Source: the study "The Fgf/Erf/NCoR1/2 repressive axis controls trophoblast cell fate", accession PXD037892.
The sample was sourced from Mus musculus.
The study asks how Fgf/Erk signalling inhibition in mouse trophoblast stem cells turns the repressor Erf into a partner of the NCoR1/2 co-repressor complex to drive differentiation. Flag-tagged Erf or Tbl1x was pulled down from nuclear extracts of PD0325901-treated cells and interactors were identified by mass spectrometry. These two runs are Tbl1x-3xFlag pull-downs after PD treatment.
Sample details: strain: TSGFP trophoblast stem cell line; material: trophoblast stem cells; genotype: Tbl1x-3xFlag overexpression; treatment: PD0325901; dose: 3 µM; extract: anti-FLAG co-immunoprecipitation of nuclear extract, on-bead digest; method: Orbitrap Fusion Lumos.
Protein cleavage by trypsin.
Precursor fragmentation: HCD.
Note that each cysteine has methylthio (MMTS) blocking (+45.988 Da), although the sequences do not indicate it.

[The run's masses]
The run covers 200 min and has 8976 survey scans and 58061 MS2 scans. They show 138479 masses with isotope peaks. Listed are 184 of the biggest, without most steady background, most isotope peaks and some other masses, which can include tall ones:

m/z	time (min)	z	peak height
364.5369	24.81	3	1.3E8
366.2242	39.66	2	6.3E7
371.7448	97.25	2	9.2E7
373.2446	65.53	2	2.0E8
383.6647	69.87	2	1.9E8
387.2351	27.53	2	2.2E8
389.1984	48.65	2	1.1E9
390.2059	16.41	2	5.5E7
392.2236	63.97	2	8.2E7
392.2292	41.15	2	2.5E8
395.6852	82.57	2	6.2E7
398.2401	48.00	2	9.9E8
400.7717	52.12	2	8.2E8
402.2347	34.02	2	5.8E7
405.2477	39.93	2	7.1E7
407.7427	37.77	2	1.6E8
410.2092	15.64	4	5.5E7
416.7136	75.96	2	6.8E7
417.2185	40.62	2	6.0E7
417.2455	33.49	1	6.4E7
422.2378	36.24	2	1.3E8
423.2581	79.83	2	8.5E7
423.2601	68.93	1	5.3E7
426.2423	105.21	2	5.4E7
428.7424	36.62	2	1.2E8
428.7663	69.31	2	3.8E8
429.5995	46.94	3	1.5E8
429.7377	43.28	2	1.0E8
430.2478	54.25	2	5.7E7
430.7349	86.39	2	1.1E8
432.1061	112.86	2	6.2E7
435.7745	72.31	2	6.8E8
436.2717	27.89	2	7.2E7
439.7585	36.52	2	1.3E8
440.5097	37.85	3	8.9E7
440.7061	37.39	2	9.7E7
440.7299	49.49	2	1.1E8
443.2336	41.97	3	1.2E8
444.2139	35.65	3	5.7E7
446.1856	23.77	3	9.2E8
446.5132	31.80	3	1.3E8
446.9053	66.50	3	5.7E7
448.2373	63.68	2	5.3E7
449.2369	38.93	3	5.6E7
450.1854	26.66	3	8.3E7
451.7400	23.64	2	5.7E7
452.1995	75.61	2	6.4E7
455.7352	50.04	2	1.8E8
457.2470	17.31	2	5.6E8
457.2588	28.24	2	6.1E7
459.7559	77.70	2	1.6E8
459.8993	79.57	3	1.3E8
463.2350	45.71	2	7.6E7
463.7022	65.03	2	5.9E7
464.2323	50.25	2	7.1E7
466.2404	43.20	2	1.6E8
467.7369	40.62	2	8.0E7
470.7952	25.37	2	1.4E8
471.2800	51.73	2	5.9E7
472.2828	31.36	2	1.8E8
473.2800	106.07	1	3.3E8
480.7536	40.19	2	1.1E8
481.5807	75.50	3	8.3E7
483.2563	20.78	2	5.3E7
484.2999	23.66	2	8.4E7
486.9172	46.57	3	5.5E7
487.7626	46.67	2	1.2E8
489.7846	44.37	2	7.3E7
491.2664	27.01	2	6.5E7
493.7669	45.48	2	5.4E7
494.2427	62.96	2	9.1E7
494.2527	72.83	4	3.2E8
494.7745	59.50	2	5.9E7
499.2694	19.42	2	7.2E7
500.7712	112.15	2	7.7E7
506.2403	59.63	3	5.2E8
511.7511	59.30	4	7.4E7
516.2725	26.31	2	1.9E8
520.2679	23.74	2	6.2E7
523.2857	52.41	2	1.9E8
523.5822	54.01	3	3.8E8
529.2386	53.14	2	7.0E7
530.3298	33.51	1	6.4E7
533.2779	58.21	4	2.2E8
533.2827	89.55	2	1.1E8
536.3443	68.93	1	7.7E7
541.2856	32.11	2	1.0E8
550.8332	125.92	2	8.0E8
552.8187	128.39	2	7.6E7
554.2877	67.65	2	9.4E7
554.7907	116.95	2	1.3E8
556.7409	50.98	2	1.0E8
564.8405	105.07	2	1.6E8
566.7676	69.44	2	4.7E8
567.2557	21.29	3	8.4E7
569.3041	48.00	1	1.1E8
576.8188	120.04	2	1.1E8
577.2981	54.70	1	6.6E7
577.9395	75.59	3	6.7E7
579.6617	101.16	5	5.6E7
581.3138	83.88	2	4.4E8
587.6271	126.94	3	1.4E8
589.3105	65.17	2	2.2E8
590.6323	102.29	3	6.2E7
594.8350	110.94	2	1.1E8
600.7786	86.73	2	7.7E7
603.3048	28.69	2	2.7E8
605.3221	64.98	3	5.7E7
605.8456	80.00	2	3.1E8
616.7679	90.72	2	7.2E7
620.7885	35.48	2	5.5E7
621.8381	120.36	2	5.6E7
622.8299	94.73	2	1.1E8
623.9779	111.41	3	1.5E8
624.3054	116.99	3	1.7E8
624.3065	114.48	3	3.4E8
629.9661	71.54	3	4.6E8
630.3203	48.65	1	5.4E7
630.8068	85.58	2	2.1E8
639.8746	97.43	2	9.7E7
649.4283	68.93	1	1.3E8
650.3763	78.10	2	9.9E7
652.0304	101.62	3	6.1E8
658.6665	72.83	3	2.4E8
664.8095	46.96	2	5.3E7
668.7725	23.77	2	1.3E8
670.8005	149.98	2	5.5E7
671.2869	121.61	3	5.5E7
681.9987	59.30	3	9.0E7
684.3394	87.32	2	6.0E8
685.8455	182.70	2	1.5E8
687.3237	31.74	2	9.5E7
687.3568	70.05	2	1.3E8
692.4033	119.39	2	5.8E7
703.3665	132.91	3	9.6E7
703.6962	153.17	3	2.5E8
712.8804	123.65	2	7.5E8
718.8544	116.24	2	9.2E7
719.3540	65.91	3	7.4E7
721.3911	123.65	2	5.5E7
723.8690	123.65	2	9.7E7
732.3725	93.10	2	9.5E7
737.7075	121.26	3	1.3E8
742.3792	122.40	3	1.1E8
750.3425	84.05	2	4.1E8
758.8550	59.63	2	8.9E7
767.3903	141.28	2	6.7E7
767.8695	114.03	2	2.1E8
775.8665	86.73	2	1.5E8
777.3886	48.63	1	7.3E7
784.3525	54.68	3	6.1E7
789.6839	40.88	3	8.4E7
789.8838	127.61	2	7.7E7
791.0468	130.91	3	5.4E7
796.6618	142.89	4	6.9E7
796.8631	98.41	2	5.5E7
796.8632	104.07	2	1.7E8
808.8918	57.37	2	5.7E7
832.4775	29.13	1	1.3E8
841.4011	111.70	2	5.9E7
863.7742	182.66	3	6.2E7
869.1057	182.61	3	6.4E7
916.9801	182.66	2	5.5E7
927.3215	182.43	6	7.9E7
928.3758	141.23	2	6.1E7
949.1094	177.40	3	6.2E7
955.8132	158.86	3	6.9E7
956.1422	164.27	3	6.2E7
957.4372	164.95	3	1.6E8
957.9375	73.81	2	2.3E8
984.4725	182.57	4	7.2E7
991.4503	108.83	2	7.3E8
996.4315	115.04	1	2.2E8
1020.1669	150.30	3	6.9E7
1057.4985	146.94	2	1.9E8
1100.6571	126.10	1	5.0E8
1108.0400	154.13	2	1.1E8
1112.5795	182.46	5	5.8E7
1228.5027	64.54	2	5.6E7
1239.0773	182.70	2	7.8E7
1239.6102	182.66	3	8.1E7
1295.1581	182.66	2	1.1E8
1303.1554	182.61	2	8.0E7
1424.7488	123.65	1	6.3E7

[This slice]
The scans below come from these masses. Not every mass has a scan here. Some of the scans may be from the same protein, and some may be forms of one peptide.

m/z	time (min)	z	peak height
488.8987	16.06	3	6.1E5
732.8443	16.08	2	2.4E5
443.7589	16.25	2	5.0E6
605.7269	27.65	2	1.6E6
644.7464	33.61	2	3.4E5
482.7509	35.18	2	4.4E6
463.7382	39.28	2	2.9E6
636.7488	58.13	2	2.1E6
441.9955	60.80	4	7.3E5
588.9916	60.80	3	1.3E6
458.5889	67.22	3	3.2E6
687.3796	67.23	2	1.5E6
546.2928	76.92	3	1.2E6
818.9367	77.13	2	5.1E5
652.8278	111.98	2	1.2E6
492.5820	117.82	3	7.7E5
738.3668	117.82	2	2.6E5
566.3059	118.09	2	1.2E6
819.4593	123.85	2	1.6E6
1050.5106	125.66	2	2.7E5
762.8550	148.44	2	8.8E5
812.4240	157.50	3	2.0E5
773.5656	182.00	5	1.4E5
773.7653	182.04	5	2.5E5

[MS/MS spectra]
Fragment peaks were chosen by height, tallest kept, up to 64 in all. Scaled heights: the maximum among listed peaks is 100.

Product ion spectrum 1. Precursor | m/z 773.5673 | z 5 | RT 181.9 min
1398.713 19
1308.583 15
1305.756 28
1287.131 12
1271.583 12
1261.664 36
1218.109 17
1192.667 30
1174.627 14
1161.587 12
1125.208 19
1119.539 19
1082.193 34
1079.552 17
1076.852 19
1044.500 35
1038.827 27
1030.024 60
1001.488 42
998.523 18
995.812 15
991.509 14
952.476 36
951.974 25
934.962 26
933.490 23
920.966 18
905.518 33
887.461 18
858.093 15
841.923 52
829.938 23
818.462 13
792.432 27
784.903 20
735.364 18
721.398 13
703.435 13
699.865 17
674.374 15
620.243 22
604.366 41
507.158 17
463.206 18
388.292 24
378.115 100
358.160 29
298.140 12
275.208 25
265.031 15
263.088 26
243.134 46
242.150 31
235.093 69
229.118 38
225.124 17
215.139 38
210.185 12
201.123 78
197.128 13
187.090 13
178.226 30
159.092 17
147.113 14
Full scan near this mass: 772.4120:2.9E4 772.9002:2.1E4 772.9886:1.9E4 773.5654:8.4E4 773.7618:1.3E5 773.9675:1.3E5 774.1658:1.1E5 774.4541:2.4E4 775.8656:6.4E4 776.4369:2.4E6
Fragment assignments:
  147.11 y1
  275.21 y2
  388.29 y3
  604.37 y5
  703.44 y6
  818.46 y7
  933.49 y8
  1174.63 y10
  1261.66 y11
  1398.71 y12
  699.87 y12(2+)
  829.94 y14(2+)
  887.46 y15(2+)
  951.97 y16(2+)
  1030.02 y18(2+)
  1079.55 y19(2+)
  1218.11 y21(2+)
  858.09 y22(3+)
  1001.49 y26(3+)
  1044.50 y27(3+)
  1082.19 y28(3+)
  1125.21 y29(3+)
  263.09 b2
  378.12 b3
  620.24 b5
  235.09 a2
  201.12 int. SL
  215.14 int. IE-CO
  225.12 int. IE-H2O
  229.12 int. DI
  243.13 int. IE
  265.03 int. CD
  358.16 int. DIE
  507.16 int. CDIE
  952.48 y16(2+) isotope
Possible sequences:
#1 ICDIELETEEAHNYVGVEDIFHSLQDDVTDIKK (high, 99%)
Probable second peptide in the scan: IQLSSLIAAFQVTR, 2+, precursor 773.95. Ions: b2 242.15, y6 721.40, y7 792.43, y8 905.52, y11 1192.67, y12 1305.76

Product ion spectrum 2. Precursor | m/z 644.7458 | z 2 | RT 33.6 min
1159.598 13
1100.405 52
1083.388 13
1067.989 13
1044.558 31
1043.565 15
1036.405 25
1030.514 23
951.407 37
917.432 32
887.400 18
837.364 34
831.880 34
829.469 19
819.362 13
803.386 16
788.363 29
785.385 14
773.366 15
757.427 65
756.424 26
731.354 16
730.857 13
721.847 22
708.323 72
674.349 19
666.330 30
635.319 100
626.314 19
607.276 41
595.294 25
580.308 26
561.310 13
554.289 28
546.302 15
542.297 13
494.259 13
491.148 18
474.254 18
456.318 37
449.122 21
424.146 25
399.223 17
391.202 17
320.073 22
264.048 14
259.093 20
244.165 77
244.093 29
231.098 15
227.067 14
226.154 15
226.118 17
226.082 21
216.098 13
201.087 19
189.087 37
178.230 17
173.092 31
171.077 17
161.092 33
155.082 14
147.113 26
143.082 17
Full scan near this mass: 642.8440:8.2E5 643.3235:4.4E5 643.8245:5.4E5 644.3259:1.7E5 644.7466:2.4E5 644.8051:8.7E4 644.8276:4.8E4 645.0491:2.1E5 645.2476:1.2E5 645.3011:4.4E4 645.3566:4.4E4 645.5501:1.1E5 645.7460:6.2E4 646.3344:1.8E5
Fragment assignments:
  147.11 y1
  244.17 y2
  391.20 y3
  607.28 y5
  708.32 y6
  837.36 y7
  951.41 y8
  1100.41 y9
  189.09 b2
  226.15 y2-H2O
  773.37 y7-CH4SO
  819.36 y7-H2O
  1036.41 y9-CH4SO
  1083.39 y9-NH3
  171.08 b2-H2O
  320.07 b3-H2O
  161.09 a2
Possible sequences:
#1 STCNETSEM[Oxidation]PK (high, 99%)

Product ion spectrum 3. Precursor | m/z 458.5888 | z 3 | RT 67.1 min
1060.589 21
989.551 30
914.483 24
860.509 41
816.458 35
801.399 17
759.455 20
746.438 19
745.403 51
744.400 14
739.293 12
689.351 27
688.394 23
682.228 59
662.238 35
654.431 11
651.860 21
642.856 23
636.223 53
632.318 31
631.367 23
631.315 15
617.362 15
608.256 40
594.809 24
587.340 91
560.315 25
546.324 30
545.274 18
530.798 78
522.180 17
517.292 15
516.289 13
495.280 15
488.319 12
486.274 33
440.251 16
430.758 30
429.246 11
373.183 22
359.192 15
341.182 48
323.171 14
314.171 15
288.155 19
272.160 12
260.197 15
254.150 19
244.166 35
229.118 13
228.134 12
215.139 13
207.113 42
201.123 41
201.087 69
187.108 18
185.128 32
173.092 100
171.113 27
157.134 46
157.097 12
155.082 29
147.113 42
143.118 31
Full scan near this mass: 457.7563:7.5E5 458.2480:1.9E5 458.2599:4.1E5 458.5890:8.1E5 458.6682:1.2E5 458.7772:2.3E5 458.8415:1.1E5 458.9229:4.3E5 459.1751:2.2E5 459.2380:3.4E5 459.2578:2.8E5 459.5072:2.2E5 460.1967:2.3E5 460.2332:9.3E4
Fragment assignments:
  147.11 y1
  260.20 y2
  631.37 y5
  759.46 y6
  860.51 y7
  430.76 y7(2+)
  989.55 y8
  495.28 y8(2+)
  1060.59 y9
  530.80 y9(2+)
  587.34 y10(2+)
  651.86 y11(2+)
  201.09 b2
  314.17 b3
  486.27 y8-H2O(2+)
  642.86 y11-H2O(2+)
  173.09 a2
  341.18 int. ETK-H2O
  359.19 int. ETK
Possible sequences:
#1 AELAETKEELIK (high, 99%)
Probable second peptide in the scan: RSECNMCNTPK, 3+, precursor 458.84. Ions: y2 244.17, b3 373.18, b4 522.18, y5 608.26, b5 636.22, y6 739.29

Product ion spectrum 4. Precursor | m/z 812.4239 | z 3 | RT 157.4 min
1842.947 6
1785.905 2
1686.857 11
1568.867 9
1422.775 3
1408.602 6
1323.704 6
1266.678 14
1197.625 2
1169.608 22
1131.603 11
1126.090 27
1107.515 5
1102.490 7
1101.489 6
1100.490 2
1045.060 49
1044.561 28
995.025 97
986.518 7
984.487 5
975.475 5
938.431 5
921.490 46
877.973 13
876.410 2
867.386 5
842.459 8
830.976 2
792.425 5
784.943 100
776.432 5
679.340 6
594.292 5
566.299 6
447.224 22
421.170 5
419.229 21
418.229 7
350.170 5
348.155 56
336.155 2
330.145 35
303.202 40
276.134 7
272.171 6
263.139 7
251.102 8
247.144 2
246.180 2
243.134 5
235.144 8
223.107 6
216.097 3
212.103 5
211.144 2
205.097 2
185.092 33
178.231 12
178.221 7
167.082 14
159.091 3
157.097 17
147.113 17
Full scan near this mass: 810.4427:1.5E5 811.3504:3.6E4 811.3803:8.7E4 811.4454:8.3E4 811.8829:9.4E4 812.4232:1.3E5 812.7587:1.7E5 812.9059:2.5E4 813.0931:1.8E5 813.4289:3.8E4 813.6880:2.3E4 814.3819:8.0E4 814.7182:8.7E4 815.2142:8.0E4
Fragment assignments:
  147.11 y1
  246.18 y2
  303.20 y3
  418.23 y4
  679.34 y6
  792.43 y7
  1131.60 y10
  1568.87 y14
  784.94 y14(2+)
  842.46 y15(2+)
  877.97 y16(2+)
  921.49 y17(2+)
  995.03 y18(2+)
  1044.56 y19(2+)
  1126.09 y20(2+)
  1169.61 y21(2+)
  185.09 b2
  348.16 b3
  447.22 b4
  594.29 b5
  867.39 b8
  776.43 y14-NH3(2+)
  986.52 y18-NH3(2+)
  167.08 b2-H2O
  330.15 b3-H2O
  157.10 a2
  419.23 a4
  566.30 a5
  211.14 int. PI
  223.11 int. SY-CO
  235.14 int. YV-CO
  243.13 int. LE
  247.14 int. VF
  251.10 int. SY
  263.14 int. YV
  350.17 int. SYV
  421.17 int. FSAD
  1045.06 y19(2+) isotope
Possible sequences:
#1 PSYVFSADPIARPLEINFDGVK (high, 99%)

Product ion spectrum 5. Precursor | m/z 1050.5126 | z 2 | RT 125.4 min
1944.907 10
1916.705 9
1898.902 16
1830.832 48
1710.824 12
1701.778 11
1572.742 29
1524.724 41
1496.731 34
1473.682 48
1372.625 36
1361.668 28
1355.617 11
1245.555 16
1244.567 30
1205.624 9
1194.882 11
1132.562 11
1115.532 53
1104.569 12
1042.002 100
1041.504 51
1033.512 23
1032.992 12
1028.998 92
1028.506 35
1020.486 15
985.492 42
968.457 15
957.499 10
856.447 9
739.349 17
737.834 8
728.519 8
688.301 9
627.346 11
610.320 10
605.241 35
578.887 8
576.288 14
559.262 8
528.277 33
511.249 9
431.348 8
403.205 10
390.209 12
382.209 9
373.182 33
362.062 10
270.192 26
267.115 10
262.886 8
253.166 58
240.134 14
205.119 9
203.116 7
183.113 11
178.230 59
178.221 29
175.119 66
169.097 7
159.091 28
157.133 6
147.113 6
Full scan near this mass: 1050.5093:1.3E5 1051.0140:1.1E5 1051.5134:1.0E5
Fragment assignments:
  175.12 y1
  390.21 y3
  576.29 y4
  739.35 y5
  968.46 y7
  1115.53 y8
  1244.57 y9
  1372.63 y10
  1473.68 y11
  1572.74 y12
  1701.78 y13
  1830.83 y14
  270.19 b2
  528.28 b4
  627.35 b5
  856.45 b7
  985.49 b8
  1132.56 b9
  1361.67 b11
  1524.72 b12
  1710.82 b13
  373.18 y3-NH3
  559.26 y4-NH3
  253.17 b2-NH3
  382.21 b3-NH3
  511.25 b4-NH3
  610.32 b5-NH3
  957.50 a8
  1104.57 a9
  1496.73 a12
  1041.50 prec-H2O(2+)
  1042.00 prec-NH3(2+)
  159.09 imm. W
Possible sequences:
#1 IREEVTQEFTQYWSQR (high, 99%)

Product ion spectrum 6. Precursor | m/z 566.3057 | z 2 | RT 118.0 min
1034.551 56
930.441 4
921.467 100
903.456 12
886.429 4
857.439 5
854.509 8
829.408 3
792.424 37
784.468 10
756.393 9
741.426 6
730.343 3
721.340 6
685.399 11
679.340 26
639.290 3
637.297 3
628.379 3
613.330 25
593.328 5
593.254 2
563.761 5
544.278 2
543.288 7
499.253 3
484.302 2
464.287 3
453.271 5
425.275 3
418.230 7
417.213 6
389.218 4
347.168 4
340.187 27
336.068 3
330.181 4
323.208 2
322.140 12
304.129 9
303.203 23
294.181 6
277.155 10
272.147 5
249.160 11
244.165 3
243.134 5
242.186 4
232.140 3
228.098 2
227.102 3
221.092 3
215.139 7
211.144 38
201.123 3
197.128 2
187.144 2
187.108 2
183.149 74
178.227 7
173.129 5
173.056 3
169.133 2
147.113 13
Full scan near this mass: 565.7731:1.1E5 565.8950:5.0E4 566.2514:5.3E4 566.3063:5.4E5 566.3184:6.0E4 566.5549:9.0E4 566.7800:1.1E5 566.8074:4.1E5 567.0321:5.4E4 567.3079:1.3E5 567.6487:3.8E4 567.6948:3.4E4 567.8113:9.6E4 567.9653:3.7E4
Relative to scan 4, the neutral mass is about 1303.65 Da lighter. Recurring here: that scan's y1, y3, y4, y6 and y7.
Fragment assignments:
  147.11 y1
  303.20 y3
  418.23 y4
  679.34 y6
  792.42 y7
  921.47 y8
  1034.55 y9
  211.14 b2
  340.19 b3
  453.27 b4
  829.41 b7
  886.43 b8
  903.46 y8-H2O
  183.15 a2
  425.28 a4
  173.06 int. DG
  215.14 int. LE-CO
  243.13 int. LE
Possible sequences:
#1 PLEINFDGVK (high, 99%)

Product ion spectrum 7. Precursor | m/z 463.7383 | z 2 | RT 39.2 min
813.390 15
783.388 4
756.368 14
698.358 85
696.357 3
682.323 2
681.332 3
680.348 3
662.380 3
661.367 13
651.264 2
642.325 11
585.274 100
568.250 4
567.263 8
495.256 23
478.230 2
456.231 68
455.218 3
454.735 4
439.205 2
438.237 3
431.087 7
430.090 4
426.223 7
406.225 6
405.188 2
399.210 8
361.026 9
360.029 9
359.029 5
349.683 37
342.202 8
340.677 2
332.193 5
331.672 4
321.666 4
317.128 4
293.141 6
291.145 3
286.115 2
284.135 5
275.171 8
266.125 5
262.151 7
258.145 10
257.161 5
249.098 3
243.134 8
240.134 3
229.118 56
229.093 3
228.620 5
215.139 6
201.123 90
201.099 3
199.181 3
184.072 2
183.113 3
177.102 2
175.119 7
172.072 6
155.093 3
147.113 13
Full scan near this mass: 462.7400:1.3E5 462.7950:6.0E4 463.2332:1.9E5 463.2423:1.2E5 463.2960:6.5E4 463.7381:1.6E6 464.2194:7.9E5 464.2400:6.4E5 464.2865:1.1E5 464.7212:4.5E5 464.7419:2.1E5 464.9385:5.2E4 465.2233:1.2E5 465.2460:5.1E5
Fragment assignments:
  175.12 y1
  262.15 y2
  399.21 y3
  456.23 y4
  228.62 y4(2+)
  585.27 y5
  293.14 y5(2+)
  698.36 y6
  349.68 y6(2+)
  406.23 y7(2+)
  229.12 b2
  342.20 b3
  439.21 y4-NH3
  567.26 y5-H2O
  568.25 y5-NH3
  284.14 y5-H2O(2+)
  680.35 y6-H2O
  681.33 y6-NH3
  340.68 y6-H2O(2+)
  201.12 a2
  454.74 prec-H2O(2+)
  215.14 int. LE-CO
  243.13 int. LE
Possible sequences:
#1 DLLEGHSR (high, 99%)
Probable second peptide in the scan: GGGGGFGYQK, 2+, precursor 464.22. Ions: y1 147.11, b3 172.07, b4 229.09, y2 275.17, b5 286.12, y3 438.24, y4 495.26, y5 642.33, y7 756.37, y8 813.39

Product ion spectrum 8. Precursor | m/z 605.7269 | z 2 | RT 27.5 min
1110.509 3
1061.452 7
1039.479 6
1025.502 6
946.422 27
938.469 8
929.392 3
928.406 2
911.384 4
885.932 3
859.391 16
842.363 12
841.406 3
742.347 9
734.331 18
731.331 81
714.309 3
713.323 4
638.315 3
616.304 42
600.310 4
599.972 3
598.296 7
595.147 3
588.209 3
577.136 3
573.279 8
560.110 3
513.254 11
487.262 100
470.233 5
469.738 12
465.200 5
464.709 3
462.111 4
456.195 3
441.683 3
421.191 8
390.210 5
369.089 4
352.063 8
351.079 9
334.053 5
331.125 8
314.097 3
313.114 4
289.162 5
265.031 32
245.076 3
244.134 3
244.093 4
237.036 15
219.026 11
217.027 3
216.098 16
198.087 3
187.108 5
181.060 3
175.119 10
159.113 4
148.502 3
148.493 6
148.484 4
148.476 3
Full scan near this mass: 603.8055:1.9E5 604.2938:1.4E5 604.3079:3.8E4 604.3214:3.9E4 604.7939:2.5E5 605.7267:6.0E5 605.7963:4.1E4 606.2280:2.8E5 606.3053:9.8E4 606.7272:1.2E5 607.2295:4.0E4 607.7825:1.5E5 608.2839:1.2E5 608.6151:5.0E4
Fragment assignments:
  175.12 y1
  289.16 y2
  390.21 y3
  487.26 y4
  616.30 y5
  731.33 y6
  859.39 y7
  946.42 y8
  1061.45 y9
  265.03 b2
  352.06 b3
  595.15 b5
  470.23 y4-NH3
  598.30 y5-H2O
  713.32 y6-H2O
  714.31 y6-NH3
  842.36 y7-NH3
  421.19 y7-H2O(2+)
  928.41 y8-H2O
  929.39 y8-NH3
  464.71 y8-H2O(2+)
  465.20 y8-NH3(2+)
  334.05 b3-H2O
  462.11 b4-H2O
  577.14 b5-H2O
  237.04 a2
  198.09 int. SQ-H2O
  216.10 int. SQ
  244.09 int. QD
  245.08 int. DE
  313.11 int. DSQ-H2O
  331.13 int. DSQ
Possible sequences:
#1 CDSQDEPTNR (high, 99%)

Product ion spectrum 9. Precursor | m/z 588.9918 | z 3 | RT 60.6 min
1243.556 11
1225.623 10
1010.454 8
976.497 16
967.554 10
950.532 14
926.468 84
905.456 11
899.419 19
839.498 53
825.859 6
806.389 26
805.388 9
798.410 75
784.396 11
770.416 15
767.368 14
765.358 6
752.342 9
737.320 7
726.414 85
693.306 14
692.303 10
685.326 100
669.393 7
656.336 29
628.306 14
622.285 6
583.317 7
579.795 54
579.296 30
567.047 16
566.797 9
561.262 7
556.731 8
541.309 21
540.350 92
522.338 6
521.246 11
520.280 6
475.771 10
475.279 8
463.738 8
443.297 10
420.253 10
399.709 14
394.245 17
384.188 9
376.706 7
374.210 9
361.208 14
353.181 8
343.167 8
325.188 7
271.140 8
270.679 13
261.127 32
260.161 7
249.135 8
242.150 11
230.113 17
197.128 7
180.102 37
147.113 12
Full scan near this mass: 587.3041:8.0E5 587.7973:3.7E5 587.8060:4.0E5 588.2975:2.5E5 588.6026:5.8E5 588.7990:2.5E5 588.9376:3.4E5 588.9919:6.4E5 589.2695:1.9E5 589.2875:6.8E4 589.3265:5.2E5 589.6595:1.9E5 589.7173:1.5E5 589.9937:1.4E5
Fragment assignments:
  147.11 y1
  443.30 y4
  540.35 y5
  270.68 y5(2+)
  669.39 y6
  726.41 y7
  839.50 y8
  420.25 y8(2+)
  967.55 y9
  628.31 b5
  685.33 b6
  343.17 b6(2+)
  798.41 b7
  399.71 b7(2+)
  926.47 b8
  463.74 b8(2+)
  520.28 b9(2+)
  1225.62 b11
  950.53 y9-NH3
  475.28 y9-H2O(2+)
  475.77 y9-NH3(2+)
  770.42 a7
  583.32 prec-NH3(3+)
  242.15 int. LQ
  394.25 int. PPAK
Possible sequences:
#1 RLNEDGLQLGEPPAKK (high, 99%)
Probable second peptide in the scan: IM[Oxidation]IM[Oxidation]TDQDQDGSHIK, 3+, precursor 588.60. Ions: b2 261.13, b3 374.21, b4 521.25, y5 541.31, y6 656.34, b6 737.32, y7 784.40, y8 899.42, y11 1243.56

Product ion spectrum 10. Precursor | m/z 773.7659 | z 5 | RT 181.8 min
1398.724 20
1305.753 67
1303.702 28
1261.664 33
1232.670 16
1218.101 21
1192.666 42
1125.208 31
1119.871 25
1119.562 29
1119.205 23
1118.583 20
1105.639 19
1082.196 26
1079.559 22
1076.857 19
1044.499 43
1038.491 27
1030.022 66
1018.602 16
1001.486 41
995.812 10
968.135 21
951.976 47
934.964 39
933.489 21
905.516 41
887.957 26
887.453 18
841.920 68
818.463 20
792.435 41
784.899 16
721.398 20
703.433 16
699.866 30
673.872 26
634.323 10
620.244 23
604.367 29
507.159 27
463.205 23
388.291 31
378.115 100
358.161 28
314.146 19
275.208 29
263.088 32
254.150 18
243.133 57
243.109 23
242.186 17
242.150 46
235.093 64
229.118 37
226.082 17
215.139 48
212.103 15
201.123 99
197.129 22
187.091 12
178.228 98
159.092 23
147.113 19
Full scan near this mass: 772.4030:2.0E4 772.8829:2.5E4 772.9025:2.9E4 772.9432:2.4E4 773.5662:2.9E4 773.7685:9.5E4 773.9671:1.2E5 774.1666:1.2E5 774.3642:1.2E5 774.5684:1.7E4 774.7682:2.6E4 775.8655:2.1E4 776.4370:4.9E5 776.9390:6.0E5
Fragment assignments:
  147.11 y1
  275.21 y2
  388.29 y3
  604.37 y5
  703.43 y6
  818.46 y7
  933.49 y8
  1261.66 y11
  1398.72 y12
  699.87 y12(2+)
  887.45 y15(2+)
  951.98 y16(2+)
  1030.02 y18(2+)
  1079.56 y19(2+)
  1218.10 y21(2+)
  1001.49 y26(3+)
  1044.50 y27(3+)
  1082.20 y28(3+)
  1125.21 y29(3+)
  263.09 b2
  378.12 b3
  620.24 b5
  235.09 a2
  358.16 int. DIE
  507.16 int. CDIE
  887.96 y15(2+) isotope
Possible sequences:
#1 ICDIELETEEAHNYVGVEDIFHSLQDDVTDIKK selected as M+1 (high, 99%)

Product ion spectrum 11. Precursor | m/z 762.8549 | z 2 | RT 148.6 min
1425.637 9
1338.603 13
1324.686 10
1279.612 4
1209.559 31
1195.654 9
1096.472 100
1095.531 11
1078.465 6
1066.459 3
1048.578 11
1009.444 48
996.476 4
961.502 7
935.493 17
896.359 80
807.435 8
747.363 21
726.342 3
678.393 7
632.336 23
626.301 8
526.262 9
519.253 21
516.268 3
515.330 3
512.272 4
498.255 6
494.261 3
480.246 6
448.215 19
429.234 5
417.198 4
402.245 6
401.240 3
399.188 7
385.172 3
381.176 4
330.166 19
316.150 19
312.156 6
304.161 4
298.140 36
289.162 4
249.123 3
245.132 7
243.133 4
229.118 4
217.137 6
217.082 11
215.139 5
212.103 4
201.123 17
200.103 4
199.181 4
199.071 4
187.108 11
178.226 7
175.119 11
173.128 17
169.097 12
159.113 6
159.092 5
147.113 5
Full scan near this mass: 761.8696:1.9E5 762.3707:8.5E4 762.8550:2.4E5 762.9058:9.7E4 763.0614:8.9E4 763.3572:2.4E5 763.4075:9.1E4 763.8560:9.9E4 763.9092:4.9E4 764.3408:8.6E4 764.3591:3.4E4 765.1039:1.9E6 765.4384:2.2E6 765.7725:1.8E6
Fragment assignments:
  175.12 y1
  304.16 y2
  448.22 y4
  519.25 y5
  632.34 y6
  747.36 y7
  896.36 y8
  1009.44 y9
  1096.47 y10
  1209.56 y11
  1338.60 y12
  1425.64 y13
  187.11 b2
  316.15 b3
  429.23 b4
  516.27 b5
  1078.47 y10-H2O
  169.10 b2-H2O
  298.14 b3-H2O
  498.26 b5-H2O
  159.11 a2
  401.24 a4
  173.13 int. LS-CO
  199.07 int. SE-H2O
  201.12 int. LS
  215.14 int. EL-CO
  217.08 int. SE
  229.12 int. DL
  243.13 int. EL
  312.16 int. SEL-H2O
  330.17 int. SEL
  417.20 int. SELS
Possible sequences:
#1 VSELSLCDLAGSER (high, 99%)

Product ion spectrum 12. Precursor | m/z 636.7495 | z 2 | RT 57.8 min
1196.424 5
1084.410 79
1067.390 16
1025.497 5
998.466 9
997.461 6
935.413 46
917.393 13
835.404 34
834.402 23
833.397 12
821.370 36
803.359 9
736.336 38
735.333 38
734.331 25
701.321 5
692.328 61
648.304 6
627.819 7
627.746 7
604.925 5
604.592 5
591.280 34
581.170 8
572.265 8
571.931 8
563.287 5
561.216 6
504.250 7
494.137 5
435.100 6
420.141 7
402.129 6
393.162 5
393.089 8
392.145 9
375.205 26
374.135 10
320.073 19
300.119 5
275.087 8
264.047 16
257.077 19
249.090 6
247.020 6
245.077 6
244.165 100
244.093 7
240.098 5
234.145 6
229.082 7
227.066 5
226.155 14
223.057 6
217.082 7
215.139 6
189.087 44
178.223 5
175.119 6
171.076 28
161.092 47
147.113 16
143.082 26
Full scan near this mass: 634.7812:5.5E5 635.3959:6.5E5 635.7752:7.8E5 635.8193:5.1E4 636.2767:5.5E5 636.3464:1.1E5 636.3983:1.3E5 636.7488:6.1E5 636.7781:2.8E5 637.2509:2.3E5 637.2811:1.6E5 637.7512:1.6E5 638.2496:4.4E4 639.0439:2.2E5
Against scan 2, this peptide measures about 15.99 Da lighter. The peaks in common include scan 2's b2, y1 and y2. Moved by the same mass: that scan's y3 to 375.21, y5 to 591.28, y6 to 692.33, y7 to 821.37, y8 to 935.41.
Fragment assignments:
  147.11 y1
  244.17 y2
  375.21 y3
  504.25 y4
  591.28 y5
  692.33 y6
  821.37 y7
  935.41 y8
  1084.41 y9
  189.09 b2
  581.17 b5
  226.16 y2-H2O
  803.36 y7-H2O
  1067.39 y9-NH3
  171.08 b2-H2O
  320.07 b3-H2O
  435.10 b4-NH3
  161.09 a2
  627.75 prec-H2O(2+)
  217.08 int. SE
  244.09 int. NE
  264.05 int. CN
  393.09 int. CNE
  494.14 int. TCNE
Possible sequences:
#1 STCNETSEMPK (high, 99%)

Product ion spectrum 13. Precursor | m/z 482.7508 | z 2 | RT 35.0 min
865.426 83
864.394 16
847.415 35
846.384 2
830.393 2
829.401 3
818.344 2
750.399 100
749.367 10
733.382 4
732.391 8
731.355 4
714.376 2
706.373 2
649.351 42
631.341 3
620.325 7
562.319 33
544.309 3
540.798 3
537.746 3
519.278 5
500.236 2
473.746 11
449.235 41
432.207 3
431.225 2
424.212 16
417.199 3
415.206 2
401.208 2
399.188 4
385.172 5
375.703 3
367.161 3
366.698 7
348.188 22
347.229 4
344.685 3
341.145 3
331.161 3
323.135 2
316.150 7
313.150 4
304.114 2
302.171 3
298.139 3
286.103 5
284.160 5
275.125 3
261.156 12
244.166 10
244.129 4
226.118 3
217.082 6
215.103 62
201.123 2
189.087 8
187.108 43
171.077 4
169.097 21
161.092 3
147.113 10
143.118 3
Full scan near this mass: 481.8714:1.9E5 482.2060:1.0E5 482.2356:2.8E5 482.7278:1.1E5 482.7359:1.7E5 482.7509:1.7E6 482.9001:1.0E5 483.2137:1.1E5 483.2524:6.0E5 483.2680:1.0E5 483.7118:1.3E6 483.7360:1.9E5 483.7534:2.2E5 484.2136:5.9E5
Fragment assignments:
  147.11 y1
  261.16 y2
  348.19 y3
  449.24 y4
  562.32 y5
  649.35 y6
  750.40 y7
  375.70 y7(2+)
  865.43 y8
  215.10 b2
  316.15 b3
  244.13 y2-NH3
  331.16 y3-NH3
  431.23 y4-H2O
  432.21 y4-NH3
  544.31 y5-H2O
  631.34 y6-H2O
  732.39 y7-H2O
  366.70 y7-H2O(2+)
  847.42 y8-H2O
  424.21 y8-H2O(2+)
  298.14 b3-H2O
  385.17 b4-H2O
  187.11 a2
  473.75 prec-H2O(2+)
  161.09 int. TS-CO
  171.08 int. TS-H2O
  189.09 int. TS
  201.12 int. SL
  217.08 int. DT
  284.16 int. TSL-H2O
  286.10 int. DTS-H2O
  302.17 int. TSL
  304.11 int. DTS
  417.20 int. DTSL
Possible sequences:
#1 VDTSLTSNK (high, 99%)

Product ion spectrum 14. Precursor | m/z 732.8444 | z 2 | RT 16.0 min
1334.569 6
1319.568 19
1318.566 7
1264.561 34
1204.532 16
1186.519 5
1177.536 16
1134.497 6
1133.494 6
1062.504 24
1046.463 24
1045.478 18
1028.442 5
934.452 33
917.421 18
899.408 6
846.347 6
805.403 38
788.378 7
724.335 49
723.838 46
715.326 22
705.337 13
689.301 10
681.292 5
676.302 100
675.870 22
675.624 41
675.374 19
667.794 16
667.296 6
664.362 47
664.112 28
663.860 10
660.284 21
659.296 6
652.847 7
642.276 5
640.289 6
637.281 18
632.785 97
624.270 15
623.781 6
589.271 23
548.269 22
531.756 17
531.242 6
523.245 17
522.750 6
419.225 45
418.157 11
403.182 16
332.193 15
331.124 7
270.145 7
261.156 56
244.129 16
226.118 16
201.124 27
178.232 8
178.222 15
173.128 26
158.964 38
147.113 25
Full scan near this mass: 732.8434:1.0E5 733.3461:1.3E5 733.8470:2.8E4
Fragment assignments:
  147.11 y1
  261.16 y2
  332.19 y3
  419.23 y4
  548.27 y5
  805.40 y7
  934.45 y8
  1062.50 y9
  531.76 y9(2+)
  1177.54 y10
  589.27 y10(2+)
  1264.56 y11
  632.79 y11(2+)
  676.30 y12(2+)
  201.12 b2
  403.18 b4
  531.24 b5
  660.28 b6
  788.38 b7
  917.42 b8
  1046.46 b9
  1133.49 b10
  1204.53 b11
  1318.57 b12
  244.13 y2-NH3
  659.30 y6-H2O
  1045.48 y9-NH3
  522.75 y9-H2O(2+)
  523.25 y9-NH3(2+)
  623.78 y11-H2O(2+)
  624.27 y11-NH3(2+)
  1334.57 y12-NH3
  667.30 y12-H2O(2+)
  667.79 y12-NH3(2+)
  270.15 b3-H2O
  642.28 b6-H2O
  899.41 b8-H2O
  1028.44 b9-H2O
  1186.52 b11-H2O
  173.13 a2
  723.84 prec-H2O(2+)
  724.34 prec-NH3(2+)
  331.12 int. SDQ
  418.16 int. SSDQ
  1134.50 b10 isotope
Possible sequences:
#1 LSSDQEKEESANK (high, 99%)

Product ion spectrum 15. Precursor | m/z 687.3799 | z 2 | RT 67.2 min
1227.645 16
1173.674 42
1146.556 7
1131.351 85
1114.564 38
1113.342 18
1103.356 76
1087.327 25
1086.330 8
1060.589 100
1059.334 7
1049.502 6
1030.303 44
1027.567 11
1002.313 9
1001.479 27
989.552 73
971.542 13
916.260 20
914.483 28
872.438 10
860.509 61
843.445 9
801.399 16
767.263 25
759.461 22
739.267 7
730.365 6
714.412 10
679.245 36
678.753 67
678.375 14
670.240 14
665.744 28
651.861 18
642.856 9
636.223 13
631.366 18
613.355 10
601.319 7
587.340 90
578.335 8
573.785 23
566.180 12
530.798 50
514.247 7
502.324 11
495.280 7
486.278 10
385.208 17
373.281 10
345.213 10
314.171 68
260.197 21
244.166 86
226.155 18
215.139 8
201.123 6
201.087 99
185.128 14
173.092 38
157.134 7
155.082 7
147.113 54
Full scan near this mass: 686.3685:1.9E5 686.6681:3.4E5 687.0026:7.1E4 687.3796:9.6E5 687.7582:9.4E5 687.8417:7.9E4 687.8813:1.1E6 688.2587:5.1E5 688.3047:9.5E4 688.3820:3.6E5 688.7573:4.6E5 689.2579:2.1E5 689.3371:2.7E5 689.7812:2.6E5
Same neutral mass as scan 3, in a different charge state and at about the same time. The peaks in common include scan 3's y6, y7, y8, y8(2+), y9, y9(2+), y10(2+) and y11(2+).
Fragment assignments:
  147.11 y1
  260.20 y2
  373.28 y3
  502.32 y4
  631.37 y5
  759.46 y6
  860.51 y7
  989.55 y8
  495.28 y8(2+)
  1060.59 y9
  530.80 y9(2+)
  1173.67 y10
  587.34 y10(2+)
  651.86 y11(2+)
  201.09 b2
  314.17 b3
  385.21 b4
  514.25 b5
  872.44 b8
  1001.48 b9
  1114.56 b10
  1227.65 b11
  613.36 y5-H2O
  971.54 y8-H2O
  486.28 y8-H2O(2+)
  578.34 y10-H2O(2+)
  642.86 y11-H2O(2+)
  173.09 a2
  678.38 prec-H2O(2+)
  157.13 int. LA-CO
  185.13 int. LA
Possible sequences:
#1 AELAETKEELIK (high, 99%)
Probable second peptide in the scan: RSECNMCNTPK, 2+, precursor 687.76. Ions: y2 244.17, y3 345.21, b5 636.22, b6 767.26, b7 916.26, b8 1030.30, b9 1131.35

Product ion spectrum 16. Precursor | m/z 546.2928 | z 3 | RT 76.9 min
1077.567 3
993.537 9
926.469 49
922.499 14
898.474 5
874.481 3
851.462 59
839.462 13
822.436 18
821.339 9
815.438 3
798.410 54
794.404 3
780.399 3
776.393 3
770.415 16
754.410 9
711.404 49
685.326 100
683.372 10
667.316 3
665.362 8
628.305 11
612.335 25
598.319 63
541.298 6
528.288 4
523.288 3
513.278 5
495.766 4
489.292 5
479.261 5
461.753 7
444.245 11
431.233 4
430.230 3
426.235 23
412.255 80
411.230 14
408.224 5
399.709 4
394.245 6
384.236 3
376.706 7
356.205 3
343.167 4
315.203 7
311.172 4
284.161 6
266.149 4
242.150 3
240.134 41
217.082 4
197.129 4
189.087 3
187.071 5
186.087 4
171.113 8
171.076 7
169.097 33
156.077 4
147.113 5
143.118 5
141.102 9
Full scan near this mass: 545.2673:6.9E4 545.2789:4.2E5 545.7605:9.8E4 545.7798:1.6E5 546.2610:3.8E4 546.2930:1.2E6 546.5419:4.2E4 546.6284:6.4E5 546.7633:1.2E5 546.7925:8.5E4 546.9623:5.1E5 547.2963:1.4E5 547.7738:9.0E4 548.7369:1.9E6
Relative to scan 9, this peptide measures about 128.10 Da lighter. Recurring here: scan 9's b5, b6, b6(2+), b7, b7(2+), b8 and y1. Shifted by that mass: scan 9's y4 to 315.20 (y3 here), y5 to 412.26 (y4 here), y6 to 541.30 (y5 here), y7 to 598.32 (y6 here), y8 to 711.40 (y7 here).
Fragment assignments:
  147.11 y1
  315.20 y3
  412.26 y4
  541.30 y5
  598.32 y6
  711.40 y7
  356.21 y7(2+)
  839.46 y8
  384.24 b3
  513.28 b4
  628.31 b5
  685.33 b6
  343.17 b6(2+)
  798.41 b7
  399.71 b7(2+)
  926.47 b8
  394.25 y4-H2O
  523.29 y5-H2O
  822.44 y8-NH3
  411.23 y8-H2O(2+)
  667.32 b6-H2O
  780.40 b7-H2O
  770.42 a7
  898.47 a8
  141.10 int. PA-CO
  143.12 int. GL-CO
  169.10 int. PA
  171.11 int. GL
  187.07 int. GE
  242.15 int. LQ
  266.15 int. PPA
Possible sequences:
#1 RLNEDGLQLGEPPAK (high, 99%)

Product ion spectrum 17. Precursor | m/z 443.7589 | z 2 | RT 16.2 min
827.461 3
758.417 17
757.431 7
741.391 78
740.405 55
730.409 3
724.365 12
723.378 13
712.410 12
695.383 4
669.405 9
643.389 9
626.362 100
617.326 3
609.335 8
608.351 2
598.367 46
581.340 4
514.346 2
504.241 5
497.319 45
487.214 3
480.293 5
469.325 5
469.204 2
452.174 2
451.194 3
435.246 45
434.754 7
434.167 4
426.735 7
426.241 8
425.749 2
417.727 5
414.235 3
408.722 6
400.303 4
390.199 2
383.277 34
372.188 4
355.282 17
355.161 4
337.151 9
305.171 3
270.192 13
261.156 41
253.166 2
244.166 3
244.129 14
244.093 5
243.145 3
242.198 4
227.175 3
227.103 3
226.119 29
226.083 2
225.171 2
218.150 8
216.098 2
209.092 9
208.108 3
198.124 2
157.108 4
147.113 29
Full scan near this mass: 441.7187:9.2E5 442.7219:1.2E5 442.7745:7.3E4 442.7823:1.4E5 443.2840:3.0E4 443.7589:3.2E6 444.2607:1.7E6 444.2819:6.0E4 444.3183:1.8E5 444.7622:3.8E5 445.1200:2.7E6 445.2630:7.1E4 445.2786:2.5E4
Fragment assignments:
  147.11 y1
  261.16 y2
  390.20 y3
  504.24 y4
  617.33 y5
  730.41 y6
  270.19 b2
  383.28 b3
  497.32 b4
  626.36 b5
  740.41 b6
  243.15 y2-H2O
  244.13 y2-NH3
  372.19 y3-H2O
  487.21 y4-NH3
  253.17 b2-NH3
  480.29 b4-NH3
  608.35 b5-H2O
  609.34 b5-NH3
  305.17 b5-NH3(2+)
  723.38 b6-NH3
  242.20 a2
  355.28 a3
  469.33 a4
  598.37 a5
  712.41 a6
  434.75 prec-H2O(2+)
  435.25 prec-NH3(2+)
  216.10 int. NE-CO
  226.08 int. NE-H2O
  227.18 int. LI
  244.09 int. NE
Possible sequences:
#1 RLINENK (high, 99%)

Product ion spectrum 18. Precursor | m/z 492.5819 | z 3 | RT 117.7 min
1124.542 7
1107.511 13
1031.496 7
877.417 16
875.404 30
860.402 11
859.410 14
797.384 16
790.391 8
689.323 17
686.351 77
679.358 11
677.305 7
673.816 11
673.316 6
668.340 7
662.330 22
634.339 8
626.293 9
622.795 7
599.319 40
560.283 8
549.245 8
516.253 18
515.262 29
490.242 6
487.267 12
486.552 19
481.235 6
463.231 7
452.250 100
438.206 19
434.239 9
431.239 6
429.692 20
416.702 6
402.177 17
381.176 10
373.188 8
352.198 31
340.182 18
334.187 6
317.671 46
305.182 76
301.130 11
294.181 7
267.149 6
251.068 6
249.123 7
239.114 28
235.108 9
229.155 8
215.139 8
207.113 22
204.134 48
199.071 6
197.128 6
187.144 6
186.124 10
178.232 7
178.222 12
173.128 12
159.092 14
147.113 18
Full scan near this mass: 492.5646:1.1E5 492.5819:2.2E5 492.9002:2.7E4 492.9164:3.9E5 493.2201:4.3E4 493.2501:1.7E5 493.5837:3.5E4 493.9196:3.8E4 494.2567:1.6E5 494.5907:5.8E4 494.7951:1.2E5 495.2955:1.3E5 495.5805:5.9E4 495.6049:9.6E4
Fragment assignments:
  147.11 y1
  204.13 y2
  305.18 y3
  452.25 y4
  599.32 y5
  686.35 y6
  1124.54 y9
  215.14 b2
  352.20 b3
  515.26 b4
  662.33 b5
  790.39 b6
  877.42 b7
  186.12 y2-H2O
  434.24 y4-H2O
  668.34 y6-H2O
  797.38 y7-NH3
  1107.51 y9-NH3
  622.80 y10-NH3(2+)
  673.32 y11-NH3(2+)
  197.13 b2-H2O
  334.19 b3-H2O
  859.41 b7-H2O
  187.14 a2
  487.27 a4
  634.34 a5
  207.11 int. SF-CO
  235.11 int. SF
  239.11 int. TH
  249.12 int. FT
  301.13 int. HY
  402.18 int. THY
  549.25 int. THYF
Possible sequences:
#1 LTHYFQSFFTGK (high, 99%)

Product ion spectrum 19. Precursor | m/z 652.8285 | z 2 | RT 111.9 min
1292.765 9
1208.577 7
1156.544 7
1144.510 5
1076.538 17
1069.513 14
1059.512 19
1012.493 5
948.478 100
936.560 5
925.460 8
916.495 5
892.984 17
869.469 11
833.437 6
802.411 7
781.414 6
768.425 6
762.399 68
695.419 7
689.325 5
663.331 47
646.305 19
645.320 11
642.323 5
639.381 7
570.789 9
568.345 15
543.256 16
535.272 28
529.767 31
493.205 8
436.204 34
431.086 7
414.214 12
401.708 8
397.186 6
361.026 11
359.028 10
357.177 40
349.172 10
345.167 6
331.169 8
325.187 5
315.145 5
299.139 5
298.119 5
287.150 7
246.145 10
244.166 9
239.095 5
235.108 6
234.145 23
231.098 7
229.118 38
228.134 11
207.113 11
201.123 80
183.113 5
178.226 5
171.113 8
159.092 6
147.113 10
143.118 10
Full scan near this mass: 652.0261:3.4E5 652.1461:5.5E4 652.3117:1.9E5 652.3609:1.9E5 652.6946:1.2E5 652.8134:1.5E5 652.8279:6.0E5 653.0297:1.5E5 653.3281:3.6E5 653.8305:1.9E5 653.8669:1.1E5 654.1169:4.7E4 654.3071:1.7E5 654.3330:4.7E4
Fragment assignments:
  147.11 y1
  234.15 y2
  349.17 y3
  436.20 y4
  535.27 y5
  663.33 y6
  762.40 y7
  948.48 y8
  1076.54 y9
  229.12 b2
  357.18 b3
  543.26 b4
  642.32 b5
  645.32 y6-H2O
  646.31 y6-NH3
  1059.51 y9-NH3
  529.77 y9-H2O(2+)
  201.12 a2
  228.13 int. VQ
  287.15 int. QW-CO
  315.15 int. QW
  414.21 int. QWV
  159.09 imm. W
Possible sequences:
#1 DLQWVQVSDSK (high, 99%)
Probable second peptide in the scan: VAPEEHPVLLTEAPLNPK, 3+, precursor 652.03. Ions: b2 171.11, y2 244.17, y5 568.35, y6 639.38, y7 768.43, y8 869.47

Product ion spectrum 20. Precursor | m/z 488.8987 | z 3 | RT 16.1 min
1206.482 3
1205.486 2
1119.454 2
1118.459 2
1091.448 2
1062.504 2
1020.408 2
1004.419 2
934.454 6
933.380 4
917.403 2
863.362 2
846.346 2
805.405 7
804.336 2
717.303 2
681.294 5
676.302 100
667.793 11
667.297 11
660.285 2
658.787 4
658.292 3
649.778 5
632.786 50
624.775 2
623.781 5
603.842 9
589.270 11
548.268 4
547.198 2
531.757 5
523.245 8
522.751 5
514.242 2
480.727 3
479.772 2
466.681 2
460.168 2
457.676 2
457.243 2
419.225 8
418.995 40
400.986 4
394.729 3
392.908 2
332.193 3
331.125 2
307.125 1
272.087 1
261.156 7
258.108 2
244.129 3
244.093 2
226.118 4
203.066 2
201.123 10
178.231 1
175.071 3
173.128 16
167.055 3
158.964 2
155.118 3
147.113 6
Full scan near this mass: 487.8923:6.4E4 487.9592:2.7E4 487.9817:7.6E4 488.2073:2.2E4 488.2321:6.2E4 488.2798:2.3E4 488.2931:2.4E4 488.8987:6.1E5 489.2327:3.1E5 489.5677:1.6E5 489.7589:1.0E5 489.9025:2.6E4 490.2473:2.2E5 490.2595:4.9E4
Same neutral mass as scan 14, at another charge and at about the same time. Recurring here: scan 14's y5, y7, y8, y9, y9(2+), y10(2+), y11(2+) and y12(2+).
Fragment assignments:
  147.11 y1
  261.16 y2
  332.19 y3
  419.23 y4
  548.27 y5
  805.41 y7
  934.45 y8
  1062.50 y9
  531.76 y9(2+)
  589.27 y10(2+)
  632.79 y11(2+)
  676.30 y12(2+)
  201.12 b2
  660.29 b6
  244.13 y2-NH3
  522.75 y9-H2O(2+)
  523.25 y9-NH3(2+)
  623.78 y11-H2O(2+)
  667.30 y12-H2O(2+)
  667.79 y12-NH3(2+)
  173.13 a2
  175.07 int. SS
  203.07 int. SD
  244.09 int. DQ
  258.11 int. QE
  331.13 int. SDQ
  460.17 int. SDQE
Possible sequences:
#1 LSSDQEKEESANK (high, 99%)

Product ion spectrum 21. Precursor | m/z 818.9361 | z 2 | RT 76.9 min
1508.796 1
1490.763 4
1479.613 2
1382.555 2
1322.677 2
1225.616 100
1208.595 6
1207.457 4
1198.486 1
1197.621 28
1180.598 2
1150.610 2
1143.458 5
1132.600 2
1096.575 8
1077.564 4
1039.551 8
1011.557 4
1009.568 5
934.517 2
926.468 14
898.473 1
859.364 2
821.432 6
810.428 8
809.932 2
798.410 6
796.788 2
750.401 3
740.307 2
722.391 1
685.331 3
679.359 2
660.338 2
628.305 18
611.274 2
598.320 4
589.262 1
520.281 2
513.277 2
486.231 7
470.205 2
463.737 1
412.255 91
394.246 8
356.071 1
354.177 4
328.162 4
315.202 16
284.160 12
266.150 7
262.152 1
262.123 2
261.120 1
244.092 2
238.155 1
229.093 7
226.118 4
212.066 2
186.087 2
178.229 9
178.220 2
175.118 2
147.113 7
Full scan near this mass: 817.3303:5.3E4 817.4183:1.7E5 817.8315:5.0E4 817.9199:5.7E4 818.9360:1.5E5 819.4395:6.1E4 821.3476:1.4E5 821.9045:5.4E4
The same neutral mass as scan 16, at another charge and at about the same time. Shared peaks include scan 16's b5, b6, b7, b8, y1, y3, y4 and y6.
Fragment assignments:
  147.11 y1
  315.20 y3
  412.26 y4
  598.32 y6
  1009.57 y10
  513.28 b4
  628.31 b5
  685.33 b6
  798.41 b7
  926.47 b8
  463.74 b8(2+)
  1039.55 b9
  520.28 b9(2+)
  1096.58 b10
  1225.62 b11
  1322.68 b12
  1490.76 b14
  394.25 y4-H2O
  611.27 b5-NH3
  1208.60 b11-NH3
  898.47 a8
  1011.56 a9
  1197.62 a11
  809.93 prec-H2O(2+)
  810.43 prec-NH3(2+)
  244.09 int. NE
  266.15 int. PPA
Possible sequences:
#1 RLNEDGLQLGEPPAK (high, 99%)

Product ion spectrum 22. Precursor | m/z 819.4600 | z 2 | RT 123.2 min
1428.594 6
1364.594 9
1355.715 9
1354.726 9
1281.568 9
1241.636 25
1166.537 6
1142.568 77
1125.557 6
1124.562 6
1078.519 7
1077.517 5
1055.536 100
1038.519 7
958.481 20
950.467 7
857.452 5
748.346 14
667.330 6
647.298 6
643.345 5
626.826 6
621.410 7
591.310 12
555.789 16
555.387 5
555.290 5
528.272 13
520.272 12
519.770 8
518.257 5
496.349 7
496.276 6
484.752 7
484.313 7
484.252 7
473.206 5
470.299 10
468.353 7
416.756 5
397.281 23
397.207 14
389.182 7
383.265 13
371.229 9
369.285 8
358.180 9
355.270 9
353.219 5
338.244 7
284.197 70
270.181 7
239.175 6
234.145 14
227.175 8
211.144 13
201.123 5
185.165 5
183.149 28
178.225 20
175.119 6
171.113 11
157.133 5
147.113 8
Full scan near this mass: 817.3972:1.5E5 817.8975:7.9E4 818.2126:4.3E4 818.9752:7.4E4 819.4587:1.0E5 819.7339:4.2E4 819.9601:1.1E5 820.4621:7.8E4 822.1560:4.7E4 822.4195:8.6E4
Fragment assignments:
  147.11 y1
  518.26 y4
  647.30 y5
  748.35 y6
  958.48 y8
  1055.54 y9
  528.27 y9(2+)
  1142.57 y10
  1241.64 y11
  1354.73 y12
  171.11 b2
  284.20 b3
  397.28 b4
  496.35 b5
  1038.52 y9-NH3
  1124.56 y10-H2O
  369.29 a4
  468.35 a5
  183.15 int. PI-CO
  211.14 int. PI
  227.18 int. LI
  667.33 int. PPITEE
  1125.56 y10-H2O isotope
Possible sequences:
#1 GLILVSPPITEEQNK (high, 99%)

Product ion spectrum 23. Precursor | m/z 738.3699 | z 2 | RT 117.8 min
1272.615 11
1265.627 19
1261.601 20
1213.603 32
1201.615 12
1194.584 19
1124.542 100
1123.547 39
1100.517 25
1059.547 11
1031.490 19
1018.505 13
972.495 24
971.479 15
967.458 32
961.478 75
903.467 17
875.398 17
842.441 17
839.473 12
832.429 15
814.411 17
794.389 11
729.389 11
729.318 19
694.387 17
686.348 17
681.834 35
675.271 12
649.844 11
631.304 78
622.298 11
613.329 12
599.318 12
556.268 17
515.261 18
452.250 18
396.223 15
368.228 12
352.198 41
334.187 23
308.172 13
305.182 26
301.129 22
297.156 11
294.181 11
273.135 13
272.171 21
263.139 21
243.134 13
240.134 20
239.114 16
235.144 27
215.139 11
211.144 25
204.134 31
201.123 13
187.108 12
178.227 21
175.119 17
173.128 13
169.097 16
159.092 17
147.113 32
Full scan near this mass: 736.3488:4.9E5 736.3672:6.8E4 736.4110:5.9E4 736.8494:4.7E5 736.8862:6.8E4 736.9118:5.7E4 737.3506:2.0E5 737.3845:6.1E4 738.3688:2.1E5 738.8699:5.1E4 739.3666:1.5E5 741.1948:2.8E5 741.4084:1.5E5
Same neutral mass as scan 18, in a different charge state and at about the same time. Shared peaks include scan 18's b4, y1, y2, y3, y4, y5, y6 and y9.
Fragment assignments:
  147.11 y1
  204.13 y2
  305.18 y3
  452.25 y4
  599.32 y5
  686.35 y6
  814.41 y7
  961.48 y8
  1124.54 y9
  1261.60 y10
  631.30 y10(2+)
  681.83 y11(2+)
  215.14 b2
  352.20 b3
  515.26 b4
  1272.62 b10
  187.11 y2-NH3
  622.30 y10-H2O(2+)
  334.19 b3-H2O
  239.11 int. TH
  273.14 int. HY-CO
  301.13 int. HY
Possible sequences:
#1 LTHYFQSFFTGK (high, 99%)

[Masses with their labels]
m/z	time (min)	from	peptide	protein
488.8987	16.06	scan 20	LSSDQEKEESANK	Kif20b
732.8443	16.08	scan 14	LSSDQEKEESANK	Kif20b
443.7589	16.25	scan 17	RLINENK	Kif20b
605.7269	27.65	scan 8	CDSQDEPTNR	Kif20b
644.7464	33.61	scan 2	STCNETSEM[Oxidation]PK	Kif20b
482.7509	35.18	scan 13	VDTSLTSNK	Kif20b
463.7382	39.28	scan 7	DLLEGHSR	Kif20b
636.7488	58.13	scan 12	STCNETSEMPK	Kif20b
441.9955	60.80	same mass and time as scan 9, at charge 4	RLNEDGLQLGEPPAKK	Kif20b
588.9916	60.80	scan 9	RLNEDGLQLGEPPAKK	Kif20b
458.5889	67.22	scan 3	AELAETKEELIK	Kif20b
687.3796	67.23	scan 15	AELAETKEELIK	Kif20b
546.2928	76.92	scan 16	RLNEDGLQLGEPPAK	Kif20b
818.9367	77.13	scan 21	RLNEDGLQLGEPPAK	Kif20b
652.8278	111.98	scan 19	DLQWVQVSDSK	Kif20b
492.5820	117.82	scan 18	LTHYFQSFFTGK	Kif20b
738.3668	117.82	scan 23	LTHYFQSFFTGK	Kif20b
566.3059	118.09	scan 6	PLEINFDGVK	Kif20b
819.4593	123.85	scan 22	GLILVSPPITEEQNK	Kif20b
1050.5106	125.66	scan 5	IREEVTQEFTQYWSQR	Kif20b
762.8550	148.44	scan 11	VSELSLCDLAGSER	Kif20b
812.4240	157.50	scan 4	PSYVFSADPIARPLEINFDGVK	Kif20b
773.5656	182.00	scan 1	ICDIELETEEAHNYVGVEDIFHSLQDDVTDIKK	Kif20b
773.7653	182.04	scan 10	ICDIELETEEAHNYVGVEDIFHSLQDDVTDIKK selected as M+1	Kif20b

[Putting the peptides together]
- Scans 1, 2, 3, 4, 5, 6, 7, 8, 9, 10, 11, 12, 13, 14, 15, 16, 17, 18, 19, 20, 21, 22 and 23: 17 peptides of Kinesin-like protein KIF20B (Kif20b, Q80WE4). These scans cover residues 13-34, 139-146, 204-216, 313-323, 372-385, 434-445, 584-590, 599-614, 647-689, 720-731, 754-773 and 785-815 of its 1774 residues.